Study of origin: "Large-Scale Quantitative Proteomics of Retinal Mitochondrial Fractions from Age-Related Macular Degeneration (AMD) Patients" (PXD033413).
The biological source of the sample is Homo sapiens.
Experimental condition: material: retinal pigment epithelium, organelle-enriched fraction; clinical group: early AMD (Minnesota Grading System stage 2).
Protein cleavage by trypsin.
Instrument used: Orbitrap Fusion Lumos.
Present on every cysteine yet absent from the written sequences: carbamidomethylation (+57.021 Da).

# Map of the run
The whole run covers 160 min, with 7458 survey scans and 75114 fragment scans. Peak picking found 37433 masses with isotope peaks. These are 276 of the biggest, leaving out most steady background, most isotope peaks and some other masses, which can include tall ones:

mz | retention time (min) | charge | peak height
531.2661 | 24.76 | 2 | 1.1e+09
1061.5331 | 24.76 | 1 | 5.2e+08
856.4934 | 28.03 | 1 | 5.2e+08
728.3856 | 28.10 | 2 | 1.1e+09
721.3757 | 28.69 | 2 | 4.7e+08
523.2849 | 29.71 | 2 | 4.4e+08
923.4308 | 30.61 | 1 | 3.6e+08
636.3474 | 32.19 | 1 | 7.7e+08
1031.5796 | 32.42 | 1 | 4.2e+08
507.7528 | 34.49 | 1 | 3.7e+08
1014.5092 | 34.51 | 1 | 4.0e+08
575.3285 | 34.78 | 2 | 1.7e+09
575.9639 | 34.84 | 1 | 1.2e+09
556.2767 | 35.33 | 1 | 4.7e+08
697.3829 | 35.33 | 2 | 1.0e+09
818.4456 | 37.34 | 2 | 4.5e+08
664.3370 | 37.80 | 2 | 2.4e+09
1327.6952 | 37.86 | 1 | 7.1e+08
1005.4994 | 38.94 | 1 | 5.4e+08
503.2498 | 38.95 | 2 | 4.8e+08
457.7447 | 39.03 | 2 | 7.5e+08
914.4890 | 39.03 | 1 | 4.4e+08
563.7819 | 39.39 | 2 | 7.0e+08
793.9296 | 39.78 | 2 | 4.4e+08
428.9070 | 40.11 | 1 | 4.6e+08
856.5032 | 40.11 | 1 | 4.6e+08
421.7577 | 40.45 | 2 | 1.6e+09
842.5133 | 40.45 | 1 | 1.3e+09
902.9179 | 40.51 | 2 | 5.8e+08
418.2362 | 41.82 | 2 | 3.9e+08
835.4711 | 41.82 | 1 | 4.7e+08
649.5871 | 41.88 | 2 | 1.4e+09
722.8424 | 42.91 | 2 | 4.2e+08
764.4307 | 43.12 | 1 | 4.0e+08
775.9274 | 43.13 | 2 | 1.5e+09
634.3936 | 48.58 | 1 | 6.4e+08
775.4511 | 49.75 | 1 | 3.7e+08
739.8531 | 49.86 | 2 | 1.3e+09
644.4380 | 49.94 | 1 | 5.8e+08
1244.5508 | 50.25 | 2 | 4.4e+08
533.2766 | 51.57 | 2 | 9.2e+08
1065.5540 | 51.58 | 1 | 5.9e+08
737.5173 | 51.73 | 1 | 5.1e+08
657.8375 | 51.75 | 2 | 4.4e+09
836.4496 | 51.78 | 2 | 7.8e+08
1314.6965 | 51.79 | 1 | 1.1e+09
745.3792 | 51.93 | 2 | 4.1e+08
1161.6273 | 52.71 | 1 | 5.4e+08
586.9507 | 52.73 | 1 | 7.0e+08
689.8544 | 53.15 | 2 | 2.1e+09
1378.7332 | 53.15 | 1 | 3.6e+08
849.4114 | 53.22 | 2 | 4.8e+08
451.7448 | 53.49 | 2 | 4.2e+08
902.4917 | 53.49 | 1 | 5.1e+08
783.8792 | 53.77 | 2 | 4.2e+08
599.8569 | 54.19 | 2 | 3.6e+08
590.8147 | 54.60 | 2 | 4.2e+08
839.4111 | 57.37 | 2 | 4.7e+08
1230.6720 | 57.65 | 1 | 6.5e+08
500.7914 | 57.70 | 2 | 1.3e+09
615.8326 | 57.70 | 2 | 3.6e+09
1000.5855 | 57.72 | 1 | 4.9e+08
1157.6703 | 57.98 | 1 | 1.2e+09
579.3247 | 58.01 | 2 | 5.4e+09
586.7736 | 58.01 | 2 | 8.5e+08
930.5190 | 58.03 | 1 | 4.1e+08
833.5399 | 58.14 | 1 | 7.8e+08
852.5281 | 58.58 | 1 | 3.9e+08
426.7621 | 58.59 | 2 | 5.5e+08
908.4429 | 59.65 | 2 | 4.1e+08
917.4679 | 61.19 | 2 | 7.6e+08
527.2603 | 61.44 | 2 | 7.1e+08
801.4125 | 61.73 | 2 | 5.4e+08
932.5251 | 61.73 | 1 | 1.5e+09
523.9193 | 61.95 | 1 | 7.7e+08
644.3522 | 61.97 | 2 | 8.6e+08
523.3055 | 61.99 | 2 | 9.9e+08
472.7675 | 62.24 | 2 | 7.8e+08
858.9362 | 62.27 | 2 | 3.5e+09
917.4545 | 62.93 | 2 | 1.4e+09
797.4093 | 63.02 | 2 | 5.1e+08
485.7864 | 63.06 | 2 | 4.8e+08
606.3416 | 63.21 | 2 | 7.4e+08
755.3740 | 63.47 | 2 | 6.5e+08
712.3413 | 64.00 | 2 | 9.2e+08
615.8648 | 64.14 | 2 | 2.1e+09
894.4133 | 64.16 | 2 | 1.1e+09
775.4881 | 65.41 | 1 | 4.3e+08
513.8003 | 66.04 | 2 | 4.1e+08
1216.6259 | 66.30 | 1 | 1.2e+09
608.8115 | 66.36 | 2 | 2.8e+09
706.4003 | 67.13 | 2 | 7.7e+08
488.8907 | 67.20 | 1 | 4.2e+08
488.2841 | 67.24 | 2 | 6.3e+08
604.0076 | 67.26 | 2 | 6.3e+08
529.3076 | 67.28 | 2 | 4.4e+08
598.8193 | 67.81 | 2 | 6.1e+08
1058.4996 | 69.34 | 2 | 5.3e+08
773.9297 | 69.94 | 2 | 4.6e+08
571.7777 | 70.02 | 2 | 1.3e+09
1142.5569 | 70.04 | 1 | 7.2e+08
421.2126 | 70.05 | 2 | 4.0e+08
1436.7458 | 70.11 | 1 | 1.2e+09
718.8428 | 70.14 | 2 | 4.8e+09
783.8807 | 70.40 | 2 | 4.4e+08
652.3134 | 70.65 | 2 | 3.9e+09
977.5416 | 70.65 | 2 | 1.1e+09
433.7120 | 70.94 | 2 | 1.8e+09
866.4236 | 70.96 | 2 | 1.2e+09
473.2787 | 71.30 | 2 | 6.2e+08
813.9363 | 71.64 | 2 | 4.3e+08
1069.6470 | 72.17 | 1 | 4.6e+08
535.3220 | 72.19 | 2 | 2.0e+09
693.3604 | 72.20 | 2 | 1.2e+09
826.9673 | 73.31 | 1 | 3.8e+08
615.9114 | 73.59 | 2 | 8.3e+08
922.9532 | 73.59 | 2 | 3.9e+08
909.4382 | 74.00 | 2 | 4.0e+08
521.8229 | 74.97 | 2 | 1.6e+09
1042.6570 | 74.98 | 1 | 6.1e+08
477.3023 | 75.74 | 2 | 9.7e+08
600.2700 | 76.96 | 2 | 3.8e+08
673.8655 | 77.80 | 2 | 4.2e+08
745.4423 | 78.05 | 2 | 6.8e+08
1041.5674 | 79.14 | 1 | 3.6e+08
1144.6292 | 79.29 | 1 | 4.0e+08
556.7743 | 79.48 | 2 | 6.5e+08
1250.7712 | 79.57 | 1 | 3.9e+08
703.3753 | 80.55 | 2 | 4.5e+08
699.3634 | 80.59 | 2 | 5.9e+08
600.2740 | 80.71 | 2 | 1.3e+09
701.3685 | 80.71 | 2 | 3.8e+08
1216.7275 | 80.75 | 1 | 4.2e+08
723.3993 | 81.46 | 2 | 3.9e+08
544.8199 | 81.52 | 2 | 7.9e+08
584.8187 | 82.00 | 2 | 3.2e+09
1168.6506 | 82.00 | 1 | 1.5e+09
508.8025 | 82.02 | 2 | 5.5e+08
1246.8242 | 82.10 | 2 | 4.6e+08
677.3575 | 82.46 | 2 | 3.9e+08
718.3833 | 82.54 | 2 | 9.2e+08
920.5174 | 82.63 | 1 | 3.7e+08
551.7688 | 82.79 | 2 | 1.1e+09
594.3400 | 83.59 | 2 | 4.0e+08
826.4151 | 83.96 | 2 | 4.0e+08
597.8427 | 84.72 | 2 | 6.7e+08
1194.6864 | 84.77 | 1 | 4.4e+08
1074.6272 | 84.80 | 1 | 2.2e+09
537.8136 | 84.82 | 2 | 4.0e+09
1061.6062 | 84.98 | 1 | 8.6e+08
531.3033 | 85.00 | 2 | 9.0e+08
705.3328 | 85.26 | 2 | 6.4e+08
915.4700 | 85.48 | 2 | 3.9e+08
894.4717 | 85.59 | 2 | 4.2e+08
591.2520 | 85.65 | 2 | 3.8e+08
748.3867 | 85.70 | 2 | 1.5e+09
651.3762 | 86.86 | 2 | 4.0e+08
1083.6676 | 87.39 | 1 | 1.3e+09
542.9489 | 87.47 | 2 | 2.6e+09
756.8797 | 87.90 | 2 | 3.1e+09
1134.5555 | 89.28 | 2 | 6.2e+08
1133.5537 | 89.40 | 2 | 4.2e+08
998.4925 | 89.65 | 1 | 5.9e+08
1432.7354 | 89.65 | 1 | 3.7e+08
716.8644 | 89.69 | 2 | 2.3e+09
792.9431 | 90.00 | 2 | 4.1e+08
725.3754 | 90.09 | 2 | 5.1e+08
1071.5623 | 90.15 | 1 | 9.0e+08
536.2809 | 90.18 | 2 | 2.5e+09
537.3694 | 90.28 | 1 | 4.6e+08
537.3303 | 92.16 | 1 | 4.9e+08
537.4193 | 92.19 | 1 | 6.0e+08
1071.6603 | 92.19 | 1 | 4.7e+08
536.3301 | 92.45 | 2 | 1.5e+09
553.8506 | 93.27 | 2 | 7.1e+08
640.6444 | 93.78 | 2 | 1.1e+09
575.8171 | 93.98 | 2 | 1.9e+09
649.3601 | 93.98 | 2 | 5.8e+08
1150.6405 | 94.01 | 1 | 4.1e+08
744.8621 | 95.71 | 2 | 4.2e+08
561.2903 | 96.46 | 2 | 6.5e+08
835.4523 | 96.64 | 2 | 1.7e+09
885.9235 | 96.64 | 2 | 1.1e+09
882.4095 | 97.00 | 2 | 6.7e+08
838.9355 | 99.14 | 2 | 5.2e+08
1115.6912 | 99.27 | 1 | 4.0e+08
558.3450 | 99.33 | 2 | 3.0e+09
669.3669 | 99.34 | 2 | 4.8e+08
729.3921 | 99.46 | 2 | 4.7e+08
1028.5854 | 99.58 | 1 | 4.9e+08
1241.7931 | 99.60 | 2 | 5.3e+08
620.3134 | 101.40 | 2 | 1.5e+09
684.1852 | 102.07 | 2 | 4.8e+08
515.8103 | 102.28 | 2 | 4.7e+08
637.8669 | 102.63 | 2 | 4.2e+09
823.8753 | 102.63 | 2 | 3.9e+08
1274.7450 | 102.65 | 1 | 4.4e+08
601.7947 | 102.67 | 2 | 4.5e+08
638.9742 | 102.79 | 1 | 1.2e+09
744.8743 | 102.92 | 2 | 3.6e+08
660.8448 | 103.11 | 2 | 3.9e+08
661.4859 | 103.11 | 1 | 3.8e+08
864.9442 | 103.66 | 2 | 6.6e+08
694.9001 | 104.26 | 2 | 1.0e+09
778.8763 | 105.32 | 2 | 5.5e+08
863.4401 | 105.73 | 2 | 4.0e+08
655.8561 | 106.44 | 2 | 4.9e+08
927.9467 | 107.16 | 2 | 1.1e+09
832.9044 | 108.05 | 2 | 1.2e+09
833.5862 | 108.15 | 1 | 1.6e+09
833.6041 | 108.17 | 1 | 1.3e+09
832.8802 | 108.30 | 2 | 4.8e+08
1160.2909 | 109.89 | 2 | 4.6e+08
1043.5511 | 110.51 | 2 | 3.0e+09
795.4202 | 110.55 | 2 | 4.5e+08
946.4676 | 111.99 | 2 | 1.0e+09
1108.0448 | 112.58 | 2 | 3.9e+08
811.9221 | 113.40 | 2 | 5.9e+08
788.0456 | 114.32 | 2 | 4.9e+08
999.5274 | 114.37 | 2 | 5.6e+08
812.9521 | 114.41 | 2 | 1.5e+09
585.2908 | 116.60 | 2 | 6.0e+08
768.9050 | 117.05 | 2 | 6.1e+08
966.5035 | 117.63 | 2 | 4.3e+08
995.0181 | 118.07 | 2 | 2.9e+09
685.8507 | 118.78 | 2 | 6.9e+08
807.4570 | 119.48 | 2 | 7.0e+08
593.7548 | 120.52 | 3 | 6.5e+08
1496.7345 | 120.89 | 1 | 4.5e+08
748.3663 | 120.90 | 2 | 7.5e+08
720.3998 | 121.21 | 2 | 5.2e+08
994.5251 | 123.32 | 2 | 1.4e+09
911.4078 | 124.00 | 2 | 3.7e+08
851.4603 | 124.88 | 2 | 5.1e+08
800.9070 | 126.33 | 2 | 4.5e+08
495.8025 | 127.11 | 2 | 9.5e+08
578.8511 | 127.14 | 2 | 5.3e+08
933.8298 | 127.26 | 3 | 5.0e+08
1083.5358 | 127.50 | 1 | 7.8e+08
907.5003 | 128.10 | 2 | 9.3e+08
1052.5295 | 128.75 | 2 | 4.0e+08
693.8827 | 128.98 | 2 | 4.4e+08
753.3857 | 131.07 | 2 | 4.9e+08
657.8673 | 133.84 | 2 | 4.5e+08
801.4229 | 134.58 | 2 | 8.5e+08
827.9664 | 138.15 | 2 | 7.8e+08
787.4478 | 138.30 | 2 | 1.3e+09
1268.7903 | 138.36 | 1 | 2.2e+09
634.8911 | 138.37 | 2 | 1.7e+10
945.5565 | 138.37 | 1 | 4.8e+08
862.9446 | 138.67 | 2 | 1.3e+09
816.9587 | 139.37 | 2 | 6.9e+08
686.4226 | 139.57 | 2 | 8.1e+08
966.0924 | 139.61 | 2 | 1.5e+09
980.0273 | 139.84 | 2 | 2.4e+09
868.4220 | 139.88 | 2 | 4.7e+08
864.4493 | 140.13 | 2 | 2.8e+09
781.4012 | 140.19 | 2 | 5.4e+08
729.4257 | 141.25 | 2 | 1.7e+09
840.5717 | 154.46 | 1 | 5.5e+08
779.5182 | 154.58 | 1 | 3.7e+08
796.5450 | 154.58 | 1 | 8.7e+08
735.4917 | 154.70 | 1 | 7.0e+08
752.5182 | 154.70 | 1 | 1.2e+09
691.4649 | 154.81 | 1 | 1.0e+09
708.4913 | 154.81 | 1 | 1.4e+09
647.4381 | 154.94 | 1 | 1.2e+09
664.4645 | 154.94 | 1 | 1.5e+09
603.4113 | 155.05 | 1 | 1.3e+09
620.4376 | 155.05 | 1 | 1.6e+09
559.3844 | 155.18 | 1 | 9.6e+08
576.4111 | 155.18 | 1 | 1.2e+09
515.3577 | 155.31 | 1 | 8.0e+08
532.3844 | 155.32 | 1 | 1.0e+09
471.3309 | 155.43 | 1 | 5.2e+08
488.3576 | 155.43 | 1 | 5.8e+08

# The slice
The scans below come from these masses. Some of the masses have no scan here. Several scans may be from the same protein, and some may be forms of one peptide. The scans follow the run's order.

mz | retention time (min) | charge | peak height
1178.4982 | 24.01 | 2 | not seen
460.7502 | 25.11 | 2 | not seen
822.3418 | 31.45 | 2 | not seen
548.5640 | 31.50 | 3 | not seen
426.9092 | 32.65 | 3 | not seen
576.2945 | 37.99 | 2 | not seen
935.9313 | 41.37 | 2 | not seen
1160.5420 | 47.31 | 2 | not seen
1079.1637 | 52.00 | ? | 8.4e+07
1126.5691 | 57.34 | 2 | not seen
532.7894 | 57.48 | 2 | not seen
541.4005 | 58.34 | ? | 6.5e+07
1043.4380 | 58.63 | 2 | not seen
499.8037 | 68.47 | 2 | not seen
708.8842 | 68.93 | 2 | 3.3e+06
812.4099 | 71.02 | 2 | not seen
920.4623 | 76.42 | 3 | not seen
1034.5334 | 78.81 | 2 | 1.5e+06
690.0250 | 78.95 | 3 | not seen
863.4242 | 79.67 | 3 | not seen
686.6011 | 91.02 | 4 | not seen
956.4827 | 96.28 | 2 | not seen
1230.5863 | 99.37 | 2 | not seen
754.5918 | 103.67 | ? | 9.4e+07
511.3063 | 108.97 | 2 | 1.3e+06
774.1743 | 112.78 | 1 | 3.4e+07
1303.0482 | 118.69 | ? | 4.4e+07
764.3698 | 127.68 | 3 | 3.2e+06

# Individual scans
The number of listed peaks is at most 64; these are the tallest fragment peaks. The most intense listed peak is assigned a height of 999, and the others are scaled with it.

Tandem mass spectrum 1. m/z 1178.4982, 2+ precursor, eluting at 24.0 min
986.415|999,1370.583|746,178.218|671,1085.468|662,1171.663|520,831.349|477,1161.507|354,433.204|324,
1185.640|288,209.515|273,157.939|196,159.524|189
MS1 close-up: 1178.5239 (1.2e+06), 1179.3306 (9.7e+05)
Interpretation: ADAGEDRVGDGPQQEPGEDEER
How sure: 60%
Lower-ranked matches: something unlisted - 40%
Protein: Chloride intracellular channel protein 6 (CLIC6, Q96NY7), if the peptide is right
Explained peaks: 433.204 is y3+; 831.349 is y7+; 1370.583 is y12+; 1085.468 is y20++; 986.415 is b10+

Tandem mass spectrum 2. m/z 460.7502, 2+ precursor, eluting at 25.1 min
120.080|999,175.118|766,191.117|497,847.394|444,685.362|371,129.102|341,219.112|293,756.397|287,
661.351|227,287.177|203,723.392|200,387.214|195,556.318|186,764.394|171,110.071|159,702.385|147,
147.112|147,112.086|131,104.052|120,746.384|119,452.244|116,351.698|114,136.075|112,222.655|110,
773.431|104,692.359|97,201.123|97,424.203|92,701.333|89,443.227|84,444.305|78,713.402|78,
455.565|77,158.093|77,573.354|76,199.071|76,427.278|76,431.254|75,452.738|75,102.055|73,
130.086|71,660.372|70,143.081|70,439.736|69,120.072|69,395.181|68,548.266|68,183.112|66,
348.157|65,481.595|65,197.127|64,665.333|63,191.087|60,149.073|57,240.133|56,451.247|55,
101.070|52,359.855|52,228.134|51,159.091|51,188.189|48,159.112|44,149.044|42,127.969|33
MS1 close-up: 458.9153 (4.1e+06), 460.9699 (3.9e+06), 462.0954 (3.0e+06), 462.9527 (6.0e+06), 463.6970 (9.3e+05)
Interpretation: FAEEIRR
How sure: 99%
Lower-ranked matches: none close
Protein: Patatin-like phospholipase domain-containing protein 4 (PNPLA4, P41247)
Explained peaks: 175.118 is y1+; 444.305 is y3+; 573.354 is y4+; 287.177 is y4++; 702.385 is y5+; 351.698 is y5++; 773.431 is y6+; 387.214 is y6++; 219.112 is b2+; 348.157 is b3+; 746.384 is b6+; 158.093 is y1-NH3+; 427.278 is y3-NH3+; 556.318 is y4-NH3+; 685.362 is y5-NH3+; 756.397 is y6-NH3+; 191.117 is a2+; 452.244 is precursor-NH3++; 102.055 is imm. E; 112.086 is imm. R-NH3; 120.080 is imm. F

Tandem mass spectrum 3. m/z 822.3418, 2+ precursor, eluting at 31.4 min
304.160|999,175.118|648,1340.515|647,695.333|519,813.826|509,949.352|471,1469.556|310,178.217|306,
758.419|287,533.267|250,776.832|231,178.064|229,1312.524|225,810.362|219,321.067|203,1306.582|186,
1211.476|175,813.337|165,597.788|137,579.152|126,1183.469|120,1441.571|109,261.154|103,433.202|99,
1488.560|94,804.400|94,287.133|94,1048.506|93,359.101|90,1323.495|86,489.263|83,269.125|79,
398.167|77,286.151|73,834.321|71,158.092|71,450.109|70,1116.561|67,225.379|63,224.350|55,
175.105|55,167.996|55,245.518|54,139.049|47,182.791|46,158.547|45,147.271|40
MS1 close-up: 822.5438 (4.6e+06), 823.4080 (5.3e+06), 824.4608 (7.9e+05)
Interpretation: CCEEVRDYVEER
How sure: 99%
Lower-ranked matches: none close
Protein: Guanine nucleotide-binding protein G(T) subunit gamma-T1 (GNGT1, P63211)
Explained peaks: 175.118 is y1+; 304.160 is y2+; 433.202 is y3+; 695.333 is y5+; 810.362 is y6+; 533.267 is y8++; 597.788 is y9++; 321.067 is b2+; 450.109 is b3+; 579.152 is b4+; 834.321 is b6+; 949.352 is b7+; 1211.476 is b9+; 1340.515 is b10+; 1469.556 is b11+; 158.092 is y1-NH3+; 286.151 is y2-H2O+; 287.133 is y2-NH3+; 1048.506 is y8-NH3+; 1306.582 is y10-NH3+; 1323.495 is b10-NH3+; 1312.524 is a10+; 1441.571 is a11+; 813.337 is precursor-H2O++; 813.826 is precursor-NH3++

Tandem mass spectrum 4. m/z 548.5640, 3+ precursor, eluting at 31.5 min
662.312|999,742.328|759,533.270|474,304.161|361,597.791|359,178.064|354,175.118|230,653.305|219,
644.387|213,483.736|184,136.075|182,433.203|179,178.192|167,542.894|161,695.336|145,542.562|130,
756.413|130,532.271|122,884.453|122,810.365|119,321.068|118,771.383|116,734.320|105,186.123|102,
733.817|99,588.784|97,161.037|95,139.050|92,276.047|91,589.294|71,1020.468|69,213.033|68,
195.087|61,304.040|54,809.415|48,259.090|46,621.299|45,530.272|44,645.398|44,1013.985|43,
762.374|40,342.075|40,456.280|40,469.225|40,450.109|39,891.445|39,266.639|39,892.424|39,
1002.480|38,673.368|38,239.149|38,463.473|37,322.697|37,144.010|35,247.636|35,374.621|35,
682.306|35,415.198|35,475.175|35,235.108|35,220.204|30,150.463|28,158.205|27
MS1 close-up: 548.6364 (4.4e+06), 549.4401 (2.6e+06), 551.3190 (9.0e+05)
Same neutral mass as scan 3, in a different charge state and at about the same time. Recurring here: that scan's b3+, y1+, y2+, y3+, y5+, y6+, y8++ and y9++.
Interpretation: CCEEVRDYVEER
How sure: 99%
Lower-ranked matches: none close
Protein: Guanine nucleotide-binding protein G(T) subunit gamma-T1 (GNGT1, P63211)
Explained peaks: 175.118 is y1+; 304.161 is y2+; 433.203 is y3+; 532.271 is y4+; 266.639 is y4++; 695.336 is y5+; 810.365 is y6+; 483.736 is y7++; 533.270 is y8++; 597.791 is y9++; 662.312 is y10++; 742.328 is y11++; 321.068 is b2+; 450.109 is b3+; 475.175 is b7++; 415.198 is y3-H2O+; 588.784 is y9-H2O++; 653.305 is y10-H2O++; 733.817 is y11-NH3++; 542.562 is precursor-H2O+++; 542.894 is precursor-NH3+++; 259.090 is EE internal; 136.075 is imm. Y; 734.320 is y11-NH3++ 13C

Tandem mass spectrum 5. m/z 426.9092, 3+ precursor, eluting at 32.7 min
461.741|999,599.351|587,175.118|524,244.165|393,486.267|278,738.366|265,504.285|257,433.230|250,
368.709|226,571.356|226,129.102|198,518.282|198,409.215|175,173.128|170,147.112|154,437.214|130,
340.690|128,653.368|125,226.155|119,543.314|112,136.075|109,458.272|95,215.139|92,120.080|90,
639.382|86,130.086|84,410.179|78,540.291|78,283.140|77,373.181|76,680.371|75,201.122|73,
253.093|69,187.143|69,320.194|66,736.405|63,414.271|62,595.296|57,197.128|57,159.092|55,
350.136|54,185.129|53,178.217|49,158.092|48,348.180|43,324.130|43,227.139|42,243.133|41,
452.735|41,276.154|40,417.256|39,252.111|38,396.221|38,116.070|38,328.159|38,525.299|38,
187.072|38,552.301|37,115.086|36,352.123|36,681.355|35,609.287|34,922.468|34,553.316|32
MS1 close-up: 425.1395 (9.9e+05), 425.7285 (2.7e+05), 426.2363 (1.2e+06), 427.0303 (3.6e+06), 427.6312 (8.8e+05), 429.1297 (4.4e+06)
Interpretation: RESLLHEGLPK
How sure: 99%
Lower-ranked matches: none close
Protein: Bestrophin-1 (BEST1, O76090)
Explained peaks: 147.112 is y1+; 244.165 is y2+; 414.271 is y4+; 543.314 is y5+; 680.371 is y6+; 340.690 is y6++; 373.181 is b3+; 486.267 is b4+; 599.351 is b5+; 736.405 is b6+; 368.709 is b6++; 433.230 is b7++; 922.468 is b8+; 461.741 is b8++; 518.282 is b9++; 129.102 is y1-H2O+; 130.086 is y1-NH3+; 226.155 is y2-H2O+; 227.139 is y2-NH3+; 525.299 is y5-H2O+; 452.735 is b8-H2O++; 458.272 is a4+; 571.356 is a5+; 173.128 is SL-CO internal; 187.072 is EG internal; 201.122 is SL internal; 324.130 is HEG internal; 437.214 is LHEG internal

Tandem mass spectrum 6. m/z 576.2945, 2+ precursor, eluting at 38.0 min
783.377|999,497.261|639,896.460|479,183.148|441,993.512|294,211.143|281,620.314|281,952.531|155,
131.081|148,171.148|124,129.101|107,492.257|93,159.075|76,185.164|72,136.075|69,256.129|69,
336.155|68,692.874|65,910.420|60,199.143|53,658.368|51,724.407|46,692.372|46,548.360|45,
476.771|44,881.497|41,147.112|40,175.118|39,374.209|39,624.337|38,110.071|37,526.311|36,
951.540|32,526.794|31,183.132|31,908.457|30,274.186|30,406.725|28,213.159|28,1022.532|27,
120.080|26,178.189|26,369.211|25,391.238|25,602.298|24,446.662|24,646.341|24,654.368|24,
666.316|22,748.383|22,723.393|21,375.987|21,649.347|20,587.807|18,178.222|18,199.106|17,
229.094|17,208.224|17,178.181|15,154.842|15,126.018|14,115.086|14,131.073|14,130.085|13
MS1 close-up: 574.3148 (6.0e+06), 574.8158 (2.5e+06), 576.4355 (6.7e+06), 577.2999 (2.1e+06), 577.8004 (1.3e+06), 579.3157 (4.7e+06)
Interpretation: SAPLYQRPGY
How sure: 99%
Lower-ranked matches: none close
Protein: Bestrophin-1 (BEST1, O76090)
Explained peaks: 336.155 is y3+; 492.257 is y4+; 620.314 is y5+; 783.377 is y6+; 896.460 is y7+; 993.512 is y8+; 497.261 is y8++; 159.075 is b2+; 256.129 is b3+; 369.211 is b4+; 131.081 is a2+; 183.148 is PL-CO internal; 211.143 is PL internal; 374.209 is PLY internal; 658.368 is PLYQR internal; 136.075 is imm. Y

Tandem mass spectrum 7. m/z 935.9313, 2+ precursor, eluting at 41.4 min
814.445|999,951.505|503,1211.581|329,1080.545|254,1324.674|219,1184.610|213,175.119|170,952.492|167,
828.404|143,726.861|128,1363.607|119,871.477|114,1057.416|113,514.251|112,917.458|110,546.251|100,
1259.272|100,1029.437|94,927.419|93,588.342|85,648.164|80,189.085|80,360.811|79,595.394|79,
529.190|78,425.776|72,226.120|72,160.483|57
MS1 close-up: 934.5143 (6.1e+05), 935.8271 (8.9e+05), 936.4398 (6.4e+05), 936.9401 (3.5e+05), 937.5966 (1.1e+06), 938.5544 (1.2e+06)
Interpretation: SESDGALMEHPEVSQVR
How sure: 99%
Lower-ranked matches: none close
Protein: Bestrophin-1 (BEST1, O76090)
Explained peaks: 175.119 is y1+; 588.342 is y5+; 814.445 is y7+; 951.505 is y8+; 1080.545 is y9+; 1211.581 is y10+; 1324.674 is y11+; 726.861 is y13++; 1057.416 is b10+; 529.190 is b6-H2O+; 189.085 is a2+; 1029.437 is a10+; 927.419 is precursor-NH3++

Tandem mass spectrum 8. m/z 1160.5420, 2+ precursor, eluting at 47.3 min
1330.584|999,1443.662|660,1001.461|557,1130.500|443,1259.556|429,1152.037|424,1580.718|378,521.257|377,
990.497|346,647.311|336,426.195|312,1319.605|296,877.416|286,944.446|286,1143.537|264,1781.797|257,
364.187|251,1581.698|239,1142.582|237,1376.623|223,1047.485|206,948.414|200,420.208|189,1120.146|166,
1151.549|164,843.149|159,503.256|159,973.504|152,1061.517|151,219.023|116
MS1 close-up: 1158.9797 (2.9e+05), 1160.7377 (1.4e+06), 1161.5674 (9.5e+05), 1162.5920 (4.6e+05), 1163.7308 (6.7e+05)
Interpretation: PEAQLSNHLAEEGPAEGSGEAAR
How sure: 99%
Lower-ranked matches: none close
Protein: Chloride intracellular channel protein 6 (CLIC6, Q96NY7)
Explained peaks: 503.256 is y5+; 647.311 is y7+; 944.446 is y10+; 1001.461 is y11+; 1130.500 is y12+; 1259.556 is y13+; 1330.584 is y14+; 1443.662 is y15+; 1580.718 is y16+; 1781.797 is y18+; 1047.485 is y21++; 426.195 is b4+; 877.416 is b8+; 990.497 is b9+; 1061.517 is b10+; 1319.605 is b12+; 1376.623 is b13+; 1151.549 is precursor-H2O++; 1152.037 is precursor-NH3++

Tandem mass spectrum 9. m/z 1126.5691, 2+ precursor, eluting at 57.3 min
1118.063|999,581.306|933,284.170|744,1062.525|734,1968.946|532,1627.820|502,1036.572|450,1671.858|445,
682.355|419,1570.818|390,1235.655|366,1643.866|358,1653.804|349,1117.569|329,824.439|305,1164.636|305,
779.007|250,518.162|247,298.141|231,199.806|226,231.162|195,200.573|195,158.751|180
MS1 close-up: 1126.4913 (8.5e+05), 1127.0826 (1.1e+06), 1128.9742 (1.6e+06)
Interpretation: RFPSAQHLVQAGFMTPAEHK
How sure: 90%
Lower-ranked matches: none close
Protein: Bestrophin-1 (BEST1, O76090)
Explained peaks: 284.170 is y2+; 581.306 is y5+; 682.355 is y6+; 1036.572 is b9+; 1164.636 is b10+; 1235.655 is b11+; 1570.818 is b14+; 1671.858 is b15+; 1968.946 is b18+; 1653.804 is b15-H2O+; 1117.569 is precursor-H2O++; 1118.063 is precursor-NH3++; 298.141 is PAE internal

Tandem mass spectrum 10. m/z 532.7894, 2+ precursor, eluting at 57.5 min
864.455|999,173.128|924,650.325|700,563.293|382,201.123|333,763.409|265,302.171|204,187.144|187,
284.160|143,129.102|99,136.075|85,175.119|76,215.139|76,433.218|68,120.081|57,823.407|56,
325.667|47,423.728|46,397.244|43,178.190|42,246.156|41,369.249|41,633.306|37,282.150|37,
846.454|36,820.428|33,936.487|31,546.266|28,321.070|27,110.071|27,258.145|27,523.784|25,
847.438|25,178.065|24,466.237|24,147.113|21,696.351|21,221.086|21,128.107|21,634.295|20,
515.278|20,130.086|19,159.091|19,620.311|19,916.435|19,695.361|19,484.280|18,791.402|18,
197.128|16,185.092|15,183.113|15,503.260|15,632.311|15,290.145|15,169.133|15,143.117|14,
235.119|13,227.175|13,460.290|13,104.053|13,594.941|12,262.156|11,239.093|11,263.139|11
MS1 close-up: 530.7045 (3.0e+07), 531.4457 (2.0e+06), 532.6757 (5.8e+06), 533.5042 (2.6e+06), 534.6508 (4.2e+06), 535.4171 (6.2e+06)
Interpretation: TVTISPFSGR
How sure: 99%
Lower-ranked matches: none close
Protein: Patatin-like phospholipase domain-containing protein 4 (PNPLA4, P41247)
Explained peaks: 175.119 is y1+; 466.237 is y4+; 563.293 is y5+; 282.150 is y5++; 650.325 is y6+; 325.667 is y6++; 763.409 is y7+; 864.455 is y8+; 201.123 is b2+; 302.171 is b3+; 546.266 is y5-NH3+; 632.311 is y6-H2O+; 846.454 is y8-H2O+; 847.438 is y8-NH3+; 423.728 is y8-H2O++; 183.113 is b2-H2O+; 284.160 is b3-H2O+; 397.244 is b4-H2O+; 484.280 is b5-H2O+; 173.128 is a2+; 523.784 is precursor-H2O++; 185.092 is SP internal; 187.144 is TI-CO internal; 197.128 is TI-H2O internal; 215.139 is TI internal; 120.081 is imm. F

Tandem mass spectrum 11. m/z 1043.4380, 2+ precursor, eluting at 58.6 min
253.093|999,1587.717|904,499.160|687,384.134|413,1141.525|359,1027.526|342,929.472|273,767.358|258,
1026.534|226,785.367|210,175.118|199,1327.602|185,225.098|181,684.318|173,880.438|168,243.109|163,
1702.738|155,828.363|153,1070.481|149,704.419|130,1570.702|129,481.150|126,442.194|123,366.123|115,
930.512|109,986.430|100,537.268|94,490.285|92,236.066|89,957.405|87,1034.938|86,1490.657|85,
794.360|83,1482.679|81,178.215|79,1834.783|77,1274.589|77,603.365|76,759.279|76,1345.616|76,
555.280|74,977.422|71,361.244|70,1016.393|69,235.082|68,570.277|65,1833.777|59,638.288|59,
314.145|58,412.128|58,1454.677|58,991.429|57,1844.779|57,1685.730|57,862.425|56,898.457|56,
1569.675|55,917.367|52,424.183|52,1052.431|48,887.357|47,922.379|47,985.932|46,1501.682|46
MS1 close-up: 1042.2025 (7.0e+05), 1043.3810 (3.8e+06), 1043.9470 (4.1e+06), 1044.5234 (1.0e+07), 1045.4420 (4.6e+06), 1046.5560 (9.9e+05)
Interpretation: DHMDPYWALENRDEAHS
How sure: 99%
Lower-ranked matches: none close
Protein: Bestrophin-1 (BEST1, O76090)
Explained peaks: 243.109 is y2+; 314.145 is y3+; 828.363 is y7+; 957.405 is y8+; 1070.481 is y9+; 1141.525 is y10+; 1327.602 is y11+; 1490.657 is y12+; 1587.717 is y13+; 794.360 is y13++; 1702.738 is y14+; 1833.777 is y15+; 985.932 is y16++; 253.093 is b2+; 384.134 is b3+; 499.160 is b4+; 759.279 is b6+; 1016.393 is b8+; 922.379 is b15++; 1570.702 is y13-NH3+; 785.367 is y13-H2O++; 1685.730 is y14-NH3+; 977.422 is y16-NH3++; 235.082 is b2-H2O+; 366.123 is b3-H2O+; 481.150 is b4-H2O+; 225.098 is a2+; 1034.938 is precursor-NH3++; 986.430 is y16++ 13C; 1834.783 is y15+ 13C

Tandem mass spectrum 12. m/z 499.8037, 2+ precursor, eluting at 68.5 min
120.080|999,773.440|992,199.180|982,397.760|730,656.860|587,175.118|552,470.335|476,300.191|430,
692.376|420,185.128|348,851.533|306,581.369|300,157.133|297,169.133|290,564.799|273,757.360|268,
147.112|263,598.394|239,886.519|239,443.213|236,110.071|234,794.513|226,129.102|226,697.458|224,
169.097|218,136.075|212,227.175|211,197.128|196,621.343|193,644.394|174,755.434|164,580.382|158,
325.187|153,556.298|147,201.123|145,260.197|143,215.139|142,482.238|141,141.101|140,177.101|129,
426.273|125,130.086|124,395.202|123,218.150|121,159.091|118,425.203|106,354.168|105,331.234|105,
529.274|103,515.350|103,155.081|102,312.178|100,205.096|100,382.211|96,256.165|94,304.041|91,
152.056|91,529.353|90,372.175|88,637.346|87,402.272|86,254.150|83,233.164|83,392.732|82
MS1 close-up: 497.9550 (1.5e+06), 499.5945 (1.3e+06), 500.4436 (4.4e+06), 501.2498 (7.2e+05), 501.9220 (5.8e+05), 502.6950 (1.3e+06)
Interpretation: FGPVQPILK
How sure: 99%
Lower-ranked matches: none close
Protein: Retinaldehyde dehydrogenase 3 (ALDH1A3, P47895)
Explained peaks: 147.112 is y1+; 260.197 is y2+; 470.335 is y4+; 598.394 is y5+; 697.458 is y6+; 794.513 is y7+; 397.760 is y7++; 851.533 is y8+; 426.273 is y8++; 205.096 is b2+; 529.274 is b5+; 129.102 is y1-H2O+; 130.086 is y1-NH3+; 581.369 is y5-NH3+; 177.101 is a2+; 254.150 is GPV internal; 325.187 is PVQ internal; 382.211 is GPVQ internal; 120.080 is imm. F

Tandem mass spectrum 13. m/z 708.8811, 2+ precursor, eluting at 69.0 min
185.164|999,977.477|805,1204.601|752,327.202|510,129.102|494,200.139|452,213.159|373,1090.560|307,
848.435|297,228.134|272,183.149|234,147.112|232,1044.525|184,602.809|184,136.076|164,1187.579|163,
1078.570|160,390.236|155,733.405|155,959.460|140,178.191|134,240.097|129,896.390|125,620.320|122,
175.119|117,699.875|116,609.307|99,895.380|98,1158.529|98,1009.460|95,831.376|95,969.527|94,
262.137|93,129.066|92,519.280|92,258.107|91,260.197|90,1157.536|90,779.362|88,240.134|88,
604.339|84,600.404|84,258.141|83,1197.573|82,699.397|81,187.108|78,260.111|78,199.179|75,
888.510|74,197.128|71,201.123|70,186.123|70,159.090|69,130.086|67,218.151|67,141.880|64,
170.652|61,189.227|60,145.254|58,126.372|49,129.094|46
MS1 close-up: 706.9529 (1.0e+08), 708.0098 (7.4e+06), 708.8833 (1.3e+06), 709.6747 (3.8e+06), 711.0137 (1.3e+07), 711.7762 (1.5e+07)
Interpretation: VINIEDLTEKDK
How sure: 99%
Lower-ranked matches: none close
Protein: Guanine nucleotide-binding protein G(T) subunit gamma-T1 (GNGT1, P63211)
Explained peaks: 147.112 is y1+; 262.137 is y2+; 390.236 is y3+; 519.280 is y4+; 620.320 is y5+; 733.405 is y6+; 848.435 is y7+; 977.477 is y8+; 1090.560 is y9+; 1204.601 is y10+; 602.809 is y10++; 213.159 is b2+; 327.202 is b3+; 129.102 is y1-H2O+; 130.086 is y1-NH3+; 959.460 is y8-H2O+; 1187.579 is y10-NH3+; 185.164 is a2+; 699.875 is precursor-H2O++; 200.139 is IN-CO internal; 228.134 is IN internal

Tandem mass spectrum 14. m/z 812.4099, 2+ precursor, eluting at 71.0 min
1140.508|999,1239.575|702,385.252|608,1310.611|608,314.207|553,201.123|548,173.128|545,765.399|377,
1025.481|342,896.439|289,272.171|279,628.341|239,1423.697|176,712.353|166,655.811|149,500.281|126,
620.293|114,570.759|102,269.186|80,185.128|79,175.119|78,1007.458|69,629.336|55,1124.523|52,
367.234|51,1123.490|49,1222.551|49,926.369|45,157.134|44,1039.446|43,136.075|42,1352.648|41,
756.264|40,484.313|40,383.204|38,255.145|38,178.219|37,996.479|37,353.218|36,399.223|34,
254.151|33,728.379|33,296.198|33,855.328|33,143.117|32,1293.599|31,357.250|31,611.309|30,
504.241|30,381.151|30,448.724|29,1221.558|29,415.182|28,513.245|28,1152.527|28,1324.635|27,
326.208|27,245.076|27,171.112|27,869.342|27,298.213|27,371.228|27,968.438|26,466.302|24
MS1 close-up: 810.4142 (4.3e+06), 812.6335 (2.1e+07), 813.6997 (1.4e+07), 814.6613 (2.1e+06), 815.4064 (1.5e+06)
Interpretation: SLLAVDEMHQDLPR
How sure: 99%
Lower-ranked matches: none close
Protein: Bestrophin-1 (BEST1, O76090)
Explained peaks: 175.119 is y1+; 272.171 is y2+; 500.281 is y4+; 628.341 is y5+; 765.399 is y6+; 896.439 is y7+; 448.724 is y7++; 1025.481 is y8+; 513.245 is y8++; 1140.508 is y9+; 570.759 is y9++; 1310.611 is y11+; 655.811 is y11++; 1423.697 is y12+; 712.353 is y12++; 201.123 is b2+; 314.207 is b3+; 484.313 is b5+; 728.379 is b7+; 996.479 is b9+; 1239.575 is b11+; 1352.648 is b12+; 255.145 is y2-NH3+; 611.309 is y5-NH3+; 504.241 is y8-H2O++; 1123.490 is y9-NH3+; 296.198 is b3-H2O+; 367.234 is b4-H2O+; 466.302 is b5-H2O+; 1221.558 is b11-H2O+; 173.128 is a2+; 143.117 is AV-CO internal; 157.134 is LA-CO internal; 171.112 is AV internal; 185.128 is LA internal; 245.076 is DE internal; 298.213 is LLA internal; 381.151 is HQD internal; 399.223 is LAVD internal; 415.182 is AVDE internal

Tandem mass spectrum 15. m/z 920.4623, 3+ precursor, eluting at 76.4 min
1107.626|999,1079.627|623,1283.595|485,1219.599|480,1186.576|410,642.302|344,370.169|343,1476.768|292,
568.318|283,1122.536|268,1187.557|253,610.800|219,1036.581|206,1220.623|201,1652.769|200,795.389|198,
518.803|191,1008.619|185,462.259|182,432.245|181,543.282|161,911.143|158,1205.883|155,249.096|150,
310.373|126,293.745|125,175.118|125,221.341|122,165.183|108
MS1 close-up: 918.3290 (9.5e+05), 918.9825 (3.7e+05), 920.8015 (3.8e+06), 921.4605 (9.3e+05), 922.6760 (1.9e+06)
Interpretation: RKPADLQNLAPGTNPPFM[Oxidation]TFDGEVK
How sure: 90%
Lower-ranked matches: none close
Protein: Chloride intracellular channel protein 6 (CLIC6, Q96NY7)
Explained peaks: 432.245 is y4+; 795.389 is y7+; 1283.595 is y11+; 642.302 is y11++; 1652.769 is y15+; 568.318 is b5+; 462.259 is b8++; 1036.581 is b9+; 518.803 is b9++; 1107.626 is b10+; 1476.768 is b14+; 1219.599 is y11-CH4SO+; 1079.627 is a10+; 370.169 is PGTN internal

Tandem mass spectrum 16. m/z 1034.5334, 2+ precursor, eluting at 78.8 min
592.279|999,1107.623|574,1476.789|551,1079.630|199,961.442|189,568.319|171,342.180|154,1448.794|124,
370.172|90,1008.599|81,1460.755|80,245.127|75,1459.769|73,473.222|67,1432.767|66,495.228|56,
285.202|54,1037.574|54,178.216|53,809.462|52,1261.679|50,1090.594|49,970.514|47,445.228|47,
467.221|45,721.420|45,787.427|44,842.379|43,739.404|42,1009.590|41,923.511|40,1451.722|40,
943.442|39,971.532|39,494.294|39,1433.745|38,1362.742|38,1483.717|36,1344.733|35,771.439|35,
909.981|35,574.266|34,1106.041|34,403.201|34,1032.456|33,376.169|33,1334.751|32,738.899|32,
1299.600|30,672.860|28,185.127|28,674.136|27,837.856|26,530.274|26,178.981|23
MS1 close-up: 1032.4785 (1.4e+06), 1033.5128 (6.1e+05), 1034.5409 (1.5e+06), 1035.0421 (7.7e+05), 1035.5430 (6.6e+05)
Compared with scan 15, this peptide measures about 691.31 Da lighter. Shared peaks include that scan's b5+, b10+ and b14+. Moved by the same mass: scan 15's y11+ to 592.279 (y5+ here), y15+ to 961.442 (y9+ here).
Interpretation: RKPADLQNLAPGTNPPFMT
How sure: 99%
Lower-ranked matches: none close
Protein: Chloride intracellular channel protein 6 (CLIC6, Q96NY7)
Explained peaks: 495.228 is y4+; 592.279 is y5+; 961.442 is y9+; 285.202 is b2+; 568.319 is b5+; 809.462 is b7+; 923.511 is b8+; 1107.623 is b10+; 1362.742 is b13+; 1476.789 is b14+; 738.899 is b14++; 787.427 is b15++; 574.266 is y5-H2O+; 943.442 is y9-H2O+; 1483.717 is y14-NH3+; 1090.594 is b10-NH3+; 1344.733 is b13-H2O+; 1459.769 is b14-NH3+; 1079.630 is a10+; 1334.751 is a13+; 1448.794 is a14+; 185.127 is LA internal; 245.127 is PF internal; 342.180 is PPF internal; 370.172 is PGTN internal; 376.169 is PFM internal; 467.221 is PGTNP internal; 473.222 is PPFM internal; 739.404 is b14++ 13C

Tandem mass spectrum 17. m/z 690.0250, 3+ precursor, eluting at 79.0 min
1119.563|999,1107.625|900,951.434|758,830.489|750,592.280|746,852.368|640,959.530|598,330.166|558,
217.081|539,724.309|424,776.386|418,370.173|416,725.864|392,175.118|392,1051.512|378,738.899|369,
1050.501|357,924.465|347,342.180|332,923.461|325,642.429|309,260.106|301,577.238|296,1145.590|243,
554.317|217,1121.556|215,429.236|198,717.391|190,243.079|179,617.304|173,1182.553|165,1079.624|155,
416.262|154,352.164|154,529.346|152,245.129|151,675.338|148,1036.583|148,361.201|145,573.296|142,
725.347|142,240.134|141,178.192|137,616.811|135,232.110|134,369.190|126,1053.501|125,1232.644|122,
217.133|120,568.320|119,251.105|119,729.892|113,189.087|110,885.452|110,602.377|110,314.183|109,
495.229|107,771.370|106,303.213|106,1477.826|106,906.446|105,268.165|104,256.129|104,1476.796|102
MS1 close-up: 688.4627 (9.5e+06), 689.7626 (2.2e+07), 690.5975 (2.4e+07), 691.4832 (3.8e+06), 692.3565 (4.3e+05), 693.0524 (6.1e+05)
The same neutral mass as scan 16, in a different charge state and at about the same time. Shared peaks include scan 16's b5+, b10+, b14+, b14++, y4+ and y5+.
Interpretation: RKPADLQNLAPGTNPPFMT
How sure: 90%
Lower-ranked matches: none close
Protein: Chloride intracellular channel protein 6 (CLIC6, Q96NY7)
Explained peaks: 251.105 is y2+; 495.229 is y4+; 592.280 is y5+; 568.320 is b5+; 1036.583 is b9+; 1107.625 is b10+; 554.317 is b10++; 1476.796 is b14+; 738.899 is b14++; 729.892 is b14-H2O++; 1079.624 is a10+

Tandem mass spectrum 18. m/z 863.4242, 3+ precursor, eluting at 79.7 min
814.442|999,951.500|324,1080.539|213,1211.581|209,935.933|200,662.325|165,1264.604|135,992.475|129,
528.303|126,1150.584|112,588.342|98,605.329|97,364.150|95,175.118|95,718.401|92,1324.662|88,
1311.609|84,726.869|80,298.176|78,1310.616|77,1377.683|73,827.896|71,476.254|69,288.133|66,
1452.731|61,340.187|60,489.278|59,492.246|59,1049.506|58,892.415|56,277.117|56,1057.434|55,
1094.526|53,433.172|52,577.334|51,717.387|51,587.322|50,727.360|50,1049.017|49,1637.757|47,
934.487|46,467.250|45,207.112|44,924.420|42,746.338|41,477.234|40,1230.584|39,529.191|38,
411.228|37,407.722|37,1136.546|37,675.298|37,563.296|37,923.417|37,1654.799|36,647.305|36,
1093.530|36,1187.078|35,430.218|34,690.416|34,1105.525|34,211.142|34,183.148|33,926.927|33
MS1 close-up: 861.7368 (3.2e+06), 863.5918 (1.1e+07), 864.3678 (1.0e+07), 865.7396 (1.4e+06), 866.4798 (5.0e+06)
Compared with scan 7, the neutral mass is about 717.40 Da heavier. Recurring here: scan 7's y1+, y5+, y7+, y8+, y9+, y10+, y11+ and y13++.
Interpretation: KSFELLSESDGALMEHPEVSQVR
How sure: 99%
Lower-ranked matches: none close
Protein: Bestrophin-1 (BEST1, O76090)
Explained peaks: 175.118 is y1+; 489.278 is y4+; 588.342 is y5+; 717.387 is y6+; 814.442 is y7+; 407.722 is y7++; 951.500 is y8+; 476.254 is y8++; 1080.539 is y9+; 1211.581 is y10+; 1324.662 is y11+; 1452.731 is y13+; 726.869 is y13++; 1654.799 is y15+; 827.896 is y15++; 892.415 is y16++; 935.933 is y17++; 992.475 is y18++; 1049.017 is y19++; 1187.078 is y21++; 1230.584 is y22++; 492.246 is b4+; 605.329 is b5+; 934.487 is b8+; 1136.546 is b10+; 1264.604 is b12+; 1377.683 is b13+; 1637.757 is b15+; 467.250 is y8-H2O++; 926.927 is y17-H2O++; 587.322 is b5-H2O+; 577.334 is a5+; 277.117 is FE internal; 364.150 is SFE internal; 477.234 is SFEL internal

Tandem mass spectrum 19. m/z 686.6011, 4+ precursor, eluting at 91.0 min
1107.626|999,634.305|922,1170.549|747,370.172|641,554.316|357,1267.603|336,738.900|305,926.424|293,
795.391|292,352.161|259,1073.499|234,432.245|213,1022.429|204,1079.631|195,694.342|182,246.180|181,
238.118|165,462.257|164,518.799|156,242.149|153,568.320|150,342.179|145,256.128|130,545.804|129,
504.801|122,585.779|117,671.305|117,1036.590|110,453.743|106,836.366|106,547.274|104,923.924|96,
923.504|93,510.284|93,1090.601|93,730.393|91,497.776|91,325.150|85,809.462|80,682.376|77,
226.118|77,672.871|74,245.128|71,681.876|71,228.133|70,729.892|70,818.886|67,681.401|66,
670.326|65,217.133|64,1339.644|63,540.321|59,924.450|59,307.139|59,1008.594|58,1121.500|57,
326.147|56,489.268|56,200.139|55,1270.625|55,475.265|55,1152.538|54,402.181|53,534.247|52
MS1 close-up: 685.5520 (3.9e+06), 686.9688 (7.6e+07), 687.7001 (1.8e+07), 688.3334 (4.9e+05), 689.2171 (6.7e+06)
Against scan 15, this peptide measures about 15.99 Da lighter. Recurring here: scan 15's b5+, b8++, b9+, b9++, b10+, y4+ and y7+. Moved by the same mass, divided by the ion's charge: scan 15's y11+ to 1267.603, y11++ to 634.305.
Interpretation: RKPADLQNLAPGTNPPFMTFDGEVK
How sure: 99%
Lower-ranked matches: none close
Protein: Chloride intracellular channel protein 6 (CLIC6, Q96NY7)
Explained peaks: 246.180 is y2+; 432.245 is y4+; 547.274 is y5+; 694.342 is y6+; 795.391 is y7+; 926.424 is y8+; 1073.499 is y9+; 1170.549 is y10+; 585.779 is y10++; 1267.603 is y11+; 634.305 is y11++; 818.886 is y15++; 568.320 is b5+; 681.401 is b6+; 809.462 is b7+; 923.504 is b8+; 462.257 is b8++; 1036.590 is b9+; 518.799 is b9++; 1107.626 is b10+; 554.316 is b10++; 681.876 is b13++; 738.900 is b14++; 1152.538 is y10-H2O+; 453.743 is b8-NH3++; 510.284 is b9-NH3++; 1090.601 is b10-NH3+; 545.804 is b10-NH3++; 672.871 is b13-H2O++; 729.892 is b14-H2O++; 730.393 is b14-NH3++; 1008.594 is a9+; 1079.631 is a10+; 200.139 is NL-CO internal; 217.133 is PF-CO internal; 226.118 is APG internal; 228.133 is NL internal; 238.118 is PGT-H2O internal; 245.128 is PF internal; 256.128 is PGT internal; 342.179 is PPF internal; 370.172 is PGTN internal; 682.376 is b13++ 13C
Apparently also in the isolation window: LQCPQVDLFYLHAPDHGTPVEETLHACQR/5 at m/z 687.13, with 242.149 is b2+; 402.181 is b3+; 534.247 is y4+; 671.305 is y5+; 1339.644 is y11+

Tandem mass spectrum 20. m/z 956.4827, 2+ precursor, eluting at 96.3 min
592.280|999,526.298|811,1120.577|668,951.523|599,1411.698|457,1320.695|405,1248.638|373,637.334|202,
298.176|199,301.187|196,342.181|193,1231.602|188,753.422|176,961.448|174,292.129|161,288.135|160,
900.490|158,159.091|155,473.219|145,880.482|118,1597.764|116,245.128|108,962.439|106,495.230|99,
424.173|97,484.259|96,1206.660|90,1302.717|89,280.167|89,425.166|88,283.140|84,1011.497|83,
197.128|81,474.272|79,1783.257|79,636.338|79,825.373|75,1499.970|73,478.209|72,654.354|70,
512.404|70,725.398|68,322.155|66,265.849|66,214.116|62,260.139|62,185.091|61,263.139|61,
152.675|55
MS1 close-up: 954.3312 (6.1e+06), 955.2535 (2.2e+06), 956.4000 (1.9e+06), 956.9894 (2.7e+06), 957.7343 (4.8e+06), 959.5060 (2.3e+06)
Compared with scan 16, the neutral mass is about 156.10 Da lighter. Recurring here: that scan's y4+, y5+ and y9+. Moved by the same mass: that scan's b10+ to 951.523 (b9+ here), b13+ to 1206.660 (b12+ here), b14+ to 1320.695 (b13+ here).
Interpretation: KPADLQNLAPGTNPPFMT
How sure: 90%
Lower-ranked matches: none close
Protein: Chloride intracellular channel protein 6 (CLIC6, Q96NY7)
Explained peaks: 495.230 is y4+; 592.280 is y5+; 961.448 is y9+; 880.482 is b8+; 951.523 is b9+; 1206.660 is b12+; 1320.695 is b13+; 1597.764 is y15-H2O+; 280.167 is b3-NH3+; 636.338 is b6-NH3+; 342.181 is PPF internal

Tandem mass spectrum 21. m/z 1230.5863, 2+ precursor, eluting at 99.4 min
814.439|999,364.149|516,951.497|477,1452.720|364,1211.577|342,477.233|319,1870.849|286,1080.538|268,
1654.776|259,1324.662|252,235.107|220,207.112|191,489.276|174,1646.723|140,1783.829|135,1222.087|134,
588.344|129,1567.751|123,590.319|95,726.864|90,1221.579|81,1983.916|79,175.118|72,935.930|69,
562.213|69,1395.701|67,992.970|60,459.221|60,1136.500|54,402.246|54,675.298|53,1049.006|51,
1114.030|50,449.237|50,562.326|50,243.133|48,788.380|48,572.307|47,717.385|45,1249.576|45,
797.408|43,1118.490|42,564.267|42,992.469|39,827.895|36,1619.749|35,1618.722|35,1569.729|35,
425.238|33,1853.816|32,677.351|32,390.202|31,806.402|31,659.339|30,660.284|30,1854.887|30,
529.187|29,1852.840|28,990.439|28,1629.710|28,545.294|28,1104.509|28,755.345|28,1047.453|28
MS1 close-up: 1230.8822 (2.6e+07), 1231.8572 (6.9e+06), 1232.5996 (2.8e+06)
Compared with scan 18, the neutral mass is about 128.09 Da lighter. The peaks in common include scan 18's y11+, y13+, y13++, y15+, y15++, y17++, y18++ and y19++. Moved by the same mass: scan 18's b4+ to 364.149 (b3+ here), b5+ to 477.233 (b4+ here), b12+ to 1136.500 (b11+ here), b13+ to 1249.576 (b12+ here).
Interpretation: SFELLSESDGALMEHPEVSQVR
How sure: 99%
Lower-ranked matches: none close
Protein: Bestrophin-1 (BEST1, O76090)
Explained peaks: 175.118 is y1+; 402.246 is y3+; 489.276 is y4+; 588.344 is y5+; 717.385 is y6+; 814.439 is y7+; 951.497 is y8+; 1080.538 is y9+; 1211.577 is y10+; 1324.662 is y11+; 1395.701 is y12+; 1452.720 is y13+; 726.864 is y13++; 1567.751 is y14+; 1654.776 is y15+; 827.895 is y15++; 1783.829 is y16+; 1870.849 is y17+; 935.930 is y17++; 1983.916 is y18+; 992.469 is y18++; 1049.006 is y19++; 235.107 is b2+; 364.149 is b3+; 477.233 is b4+; 590.319 is b5+; 677.351 is b6+; 1136.500 is b11+; 1249.576 is b12+; 1646.723 is b15+; 797.408 is y7-NH3+; 1852.840 is y17-H2O+; 1853.816 is y17-NH3+; 459.221 is b4-H2O+; 572.307 is b5-H2O+; 659.339 is b6-H2O+; 788.380 is b7-H2O+; 990.439 is b9-H2O+; 1047.453 is b10-H2O+; 1118.490 is b11-H2O+; 207.112 is a2+; 449.237 is a4+; 1221.579 is precursor-H2O++; 243.133 is EL internal; 390.202 is FEL internal; 992.970 is y18++ 13C; 1222.087 is precursor-H2O++ 13C

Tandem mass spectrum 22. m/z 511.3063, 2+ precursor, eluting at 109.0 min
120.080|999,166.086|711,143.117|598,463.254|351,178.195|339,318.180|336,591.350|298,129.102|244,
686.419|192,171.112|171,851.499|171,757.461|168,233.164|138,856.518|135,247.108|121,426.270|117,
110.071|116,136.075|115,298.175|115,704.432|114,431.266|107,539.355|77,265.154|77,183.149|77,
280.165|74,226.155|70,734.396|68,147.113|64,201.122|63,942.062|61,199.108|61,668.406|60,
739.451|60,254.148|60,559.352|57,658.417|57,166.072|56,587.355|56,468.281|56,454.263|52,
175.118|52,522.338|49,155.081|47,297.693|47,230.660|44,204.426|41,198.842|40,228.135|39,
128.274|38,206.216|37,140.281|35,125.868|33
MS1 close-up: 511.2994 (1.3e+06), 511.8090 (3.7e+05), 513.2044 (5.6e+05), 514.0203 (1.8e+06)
Interpretation: GLFIKPTVF
How sure: 99%
Lower-ranked matches: none close
Protein: Retinaldehyde dehydrogenase 3 (ALDH1A3, P47895)
Explained peaks: 166.086 is y1+; 265.154 is y2+; 463.254 is y4+; 591.350 is y5+; 704.432 is y6+; 851.499 is y7+; 171.112 is b2+; 318.180 is b3+; 431.266 is b4+; 757.461 is b7+; 856.518 is b8+; 686.419 is y6-H2O+; 739.451 is b7-H2O+; 143.117 is a2+; 199.108 is PT internal; 201.122 is TV internal; 226.155 is KP internal; 280.165 is PTV-H2O internal; 298.175 is PTV internal; 426.270 is KPTV internal; 120.080 is imm. F

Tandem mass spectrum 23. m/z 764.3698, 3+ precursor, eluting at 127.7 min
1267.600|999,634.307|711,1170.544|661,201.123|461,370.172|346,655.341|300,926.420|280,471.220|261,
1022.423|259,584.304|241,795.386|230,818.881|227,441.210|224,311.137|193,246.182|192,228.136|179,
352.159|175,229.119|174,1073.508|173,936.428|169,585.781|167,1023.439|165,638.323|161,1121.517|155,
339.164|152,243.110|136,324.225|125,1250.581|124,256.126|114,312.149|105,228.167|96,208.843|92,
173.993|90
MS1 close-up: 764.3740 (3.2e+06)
Relative to scan 19, the neutral mass is about 452.29 Da lighter. Recurring here: that scan's y7+, y8+, y9+, y10+, y10++, y11+, y11++ and y15++. Shifted by that mass: scan 19's b6+ to 229.119 (b2+ here), b8+ to 471.220 (b4+ here), b9+ to 584.304 (b5+ here), b10+ to 655.341 (b6+ here).
Interpretation: DLQNLAPGTNPPFMTFDGEVK
How sure: 99%
Lower-ranked matches: none close
Protein: Chloride intracellular channel protein 6 (CLIC6, Q96NY7)
Explained peaks: 246.182 is y2+; 795.386 is y7+; 926.420 is y8+; 1073.508 is y9+; 1170.544 is y10+; 585.781 is y10++; 1267.600 is y11+; 634.307 is y11++; 818.881 is y15++; 229.119 is b2+; 471.220 is b4+; 584.304 is b5+; 655.341 is b6+; 1250.581 is y11-NH3+; 339.164 is b3-H2O+; 638.323 is b6-NH3+; 201.123 is a2+; 228.136 is NL internal; 243.110 is QN internal; 370.172 is PGTN internal

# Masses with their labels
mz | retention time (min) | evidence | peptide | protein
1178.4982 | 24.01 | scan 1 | ADAGEDRVGDGPQQEPGEDEER (uncertain) | CLIC6, if the peptide is right
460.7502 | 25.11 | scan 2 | FAEEIRR | PNPLA4
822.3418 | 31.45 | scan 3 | CCEEVRDYVEER | GNGT1
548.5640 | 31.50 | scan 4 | CCEEVRDYVEER | GNGT1
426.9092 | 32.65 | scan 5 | RESLLHEGLPK | BEST1
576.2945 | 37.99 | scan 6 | SAPLYQRPGY | BEST1
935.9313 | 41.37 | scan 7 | SESDGALMEHPEVSQVR | BEST1
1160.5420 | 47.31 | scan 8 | PEAQLSNHLAEEGPAEGSGEAAR | CLIC6
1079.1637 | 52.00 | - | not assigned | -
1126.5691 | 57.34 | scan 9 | RFPSAQHLVQAGFMTPAEHK | BEST1
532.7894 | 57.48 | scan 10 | TVTISPFSGR | PNPLA4
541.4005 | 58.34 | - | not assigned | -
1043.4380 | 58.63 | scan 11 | DHMDPYWALENRDEAHS | BEST1
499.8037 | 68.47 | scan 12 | FGPVQPILK | ALDH1A3
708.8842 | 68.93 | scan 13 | VINIEDLTEKDK | GNGT1
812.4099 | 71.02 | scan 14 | SLLAVDEMHQDLPR | BEST1
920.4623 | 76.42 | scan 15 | RKPADLQNLAPGTNPPFM[Oxidation]TFDGEVK | CLIC6
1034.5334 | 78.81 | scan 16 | RKPADLQNLAPGTNPPFMT | CLIC6
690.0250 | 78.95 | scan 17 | RKPADLQNLAPGTNPPFMT | CLIC6
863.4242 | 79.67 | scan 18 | KSFELLSESDGALMEHPEVSQVR | BEST1
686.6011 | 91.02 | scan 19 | RKPADLQNLAPGTNPPFMTFDGEVK | CLIC6
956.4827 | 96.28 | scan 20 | KPADLQNLAPGTNPPFMT | CLIC6
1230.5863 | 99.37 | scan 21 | SFELLSESDGALMEHPEVSQVR | BEST1
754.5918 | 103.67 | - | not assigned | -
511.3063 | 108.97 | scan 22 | GLFIKPTVF | ALDH1A3
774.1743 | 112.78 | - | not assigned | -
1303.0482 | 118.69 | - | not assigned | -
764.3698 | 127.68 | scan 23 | DLQNLAPGTNPPFMTFDGEVK | CLIC6

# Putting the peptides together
- Scans 2 and 10: 2 peptides of Patatin-like phospholipase domain-containing protein 4 (PNPLA4, P41247). These scans cover residues 69-75 and 178-187 of its 253 residues.
- Scans 3, 4 and 13: 2 peptides of Guanine nucleotide-binding protein G(T) subunit gamma-T1 (GNGT1, P63211). These scans cover residues 3-14 and 36-47 of its 74 residues.
- Scans 5, 6, 7, 9, 11, 14, 18 and 21: 8 peptides of Bestrophin-1 (BEST1, O76090). These scans cover residues 150-169, 318-331, 417-427, 455-464, 511-533 and 569-585 of its 585 residues.
- Scans 8, 15, 16, 17, 19, 20 and 23: 5 peptides of Chloride intracellular channel protein 6 (CLIC6, Q96NY7). These scans cover residues 409-431 and 513-537 of its 704 residues. Scan 1 may belong here too.
- Scans 12 and 22: 2 peptides of Retinaldehyde dehydrogenase 3 (ALDH1A3, P47895). These scans cover residues 390-398 and 413-421 of its 512 residues.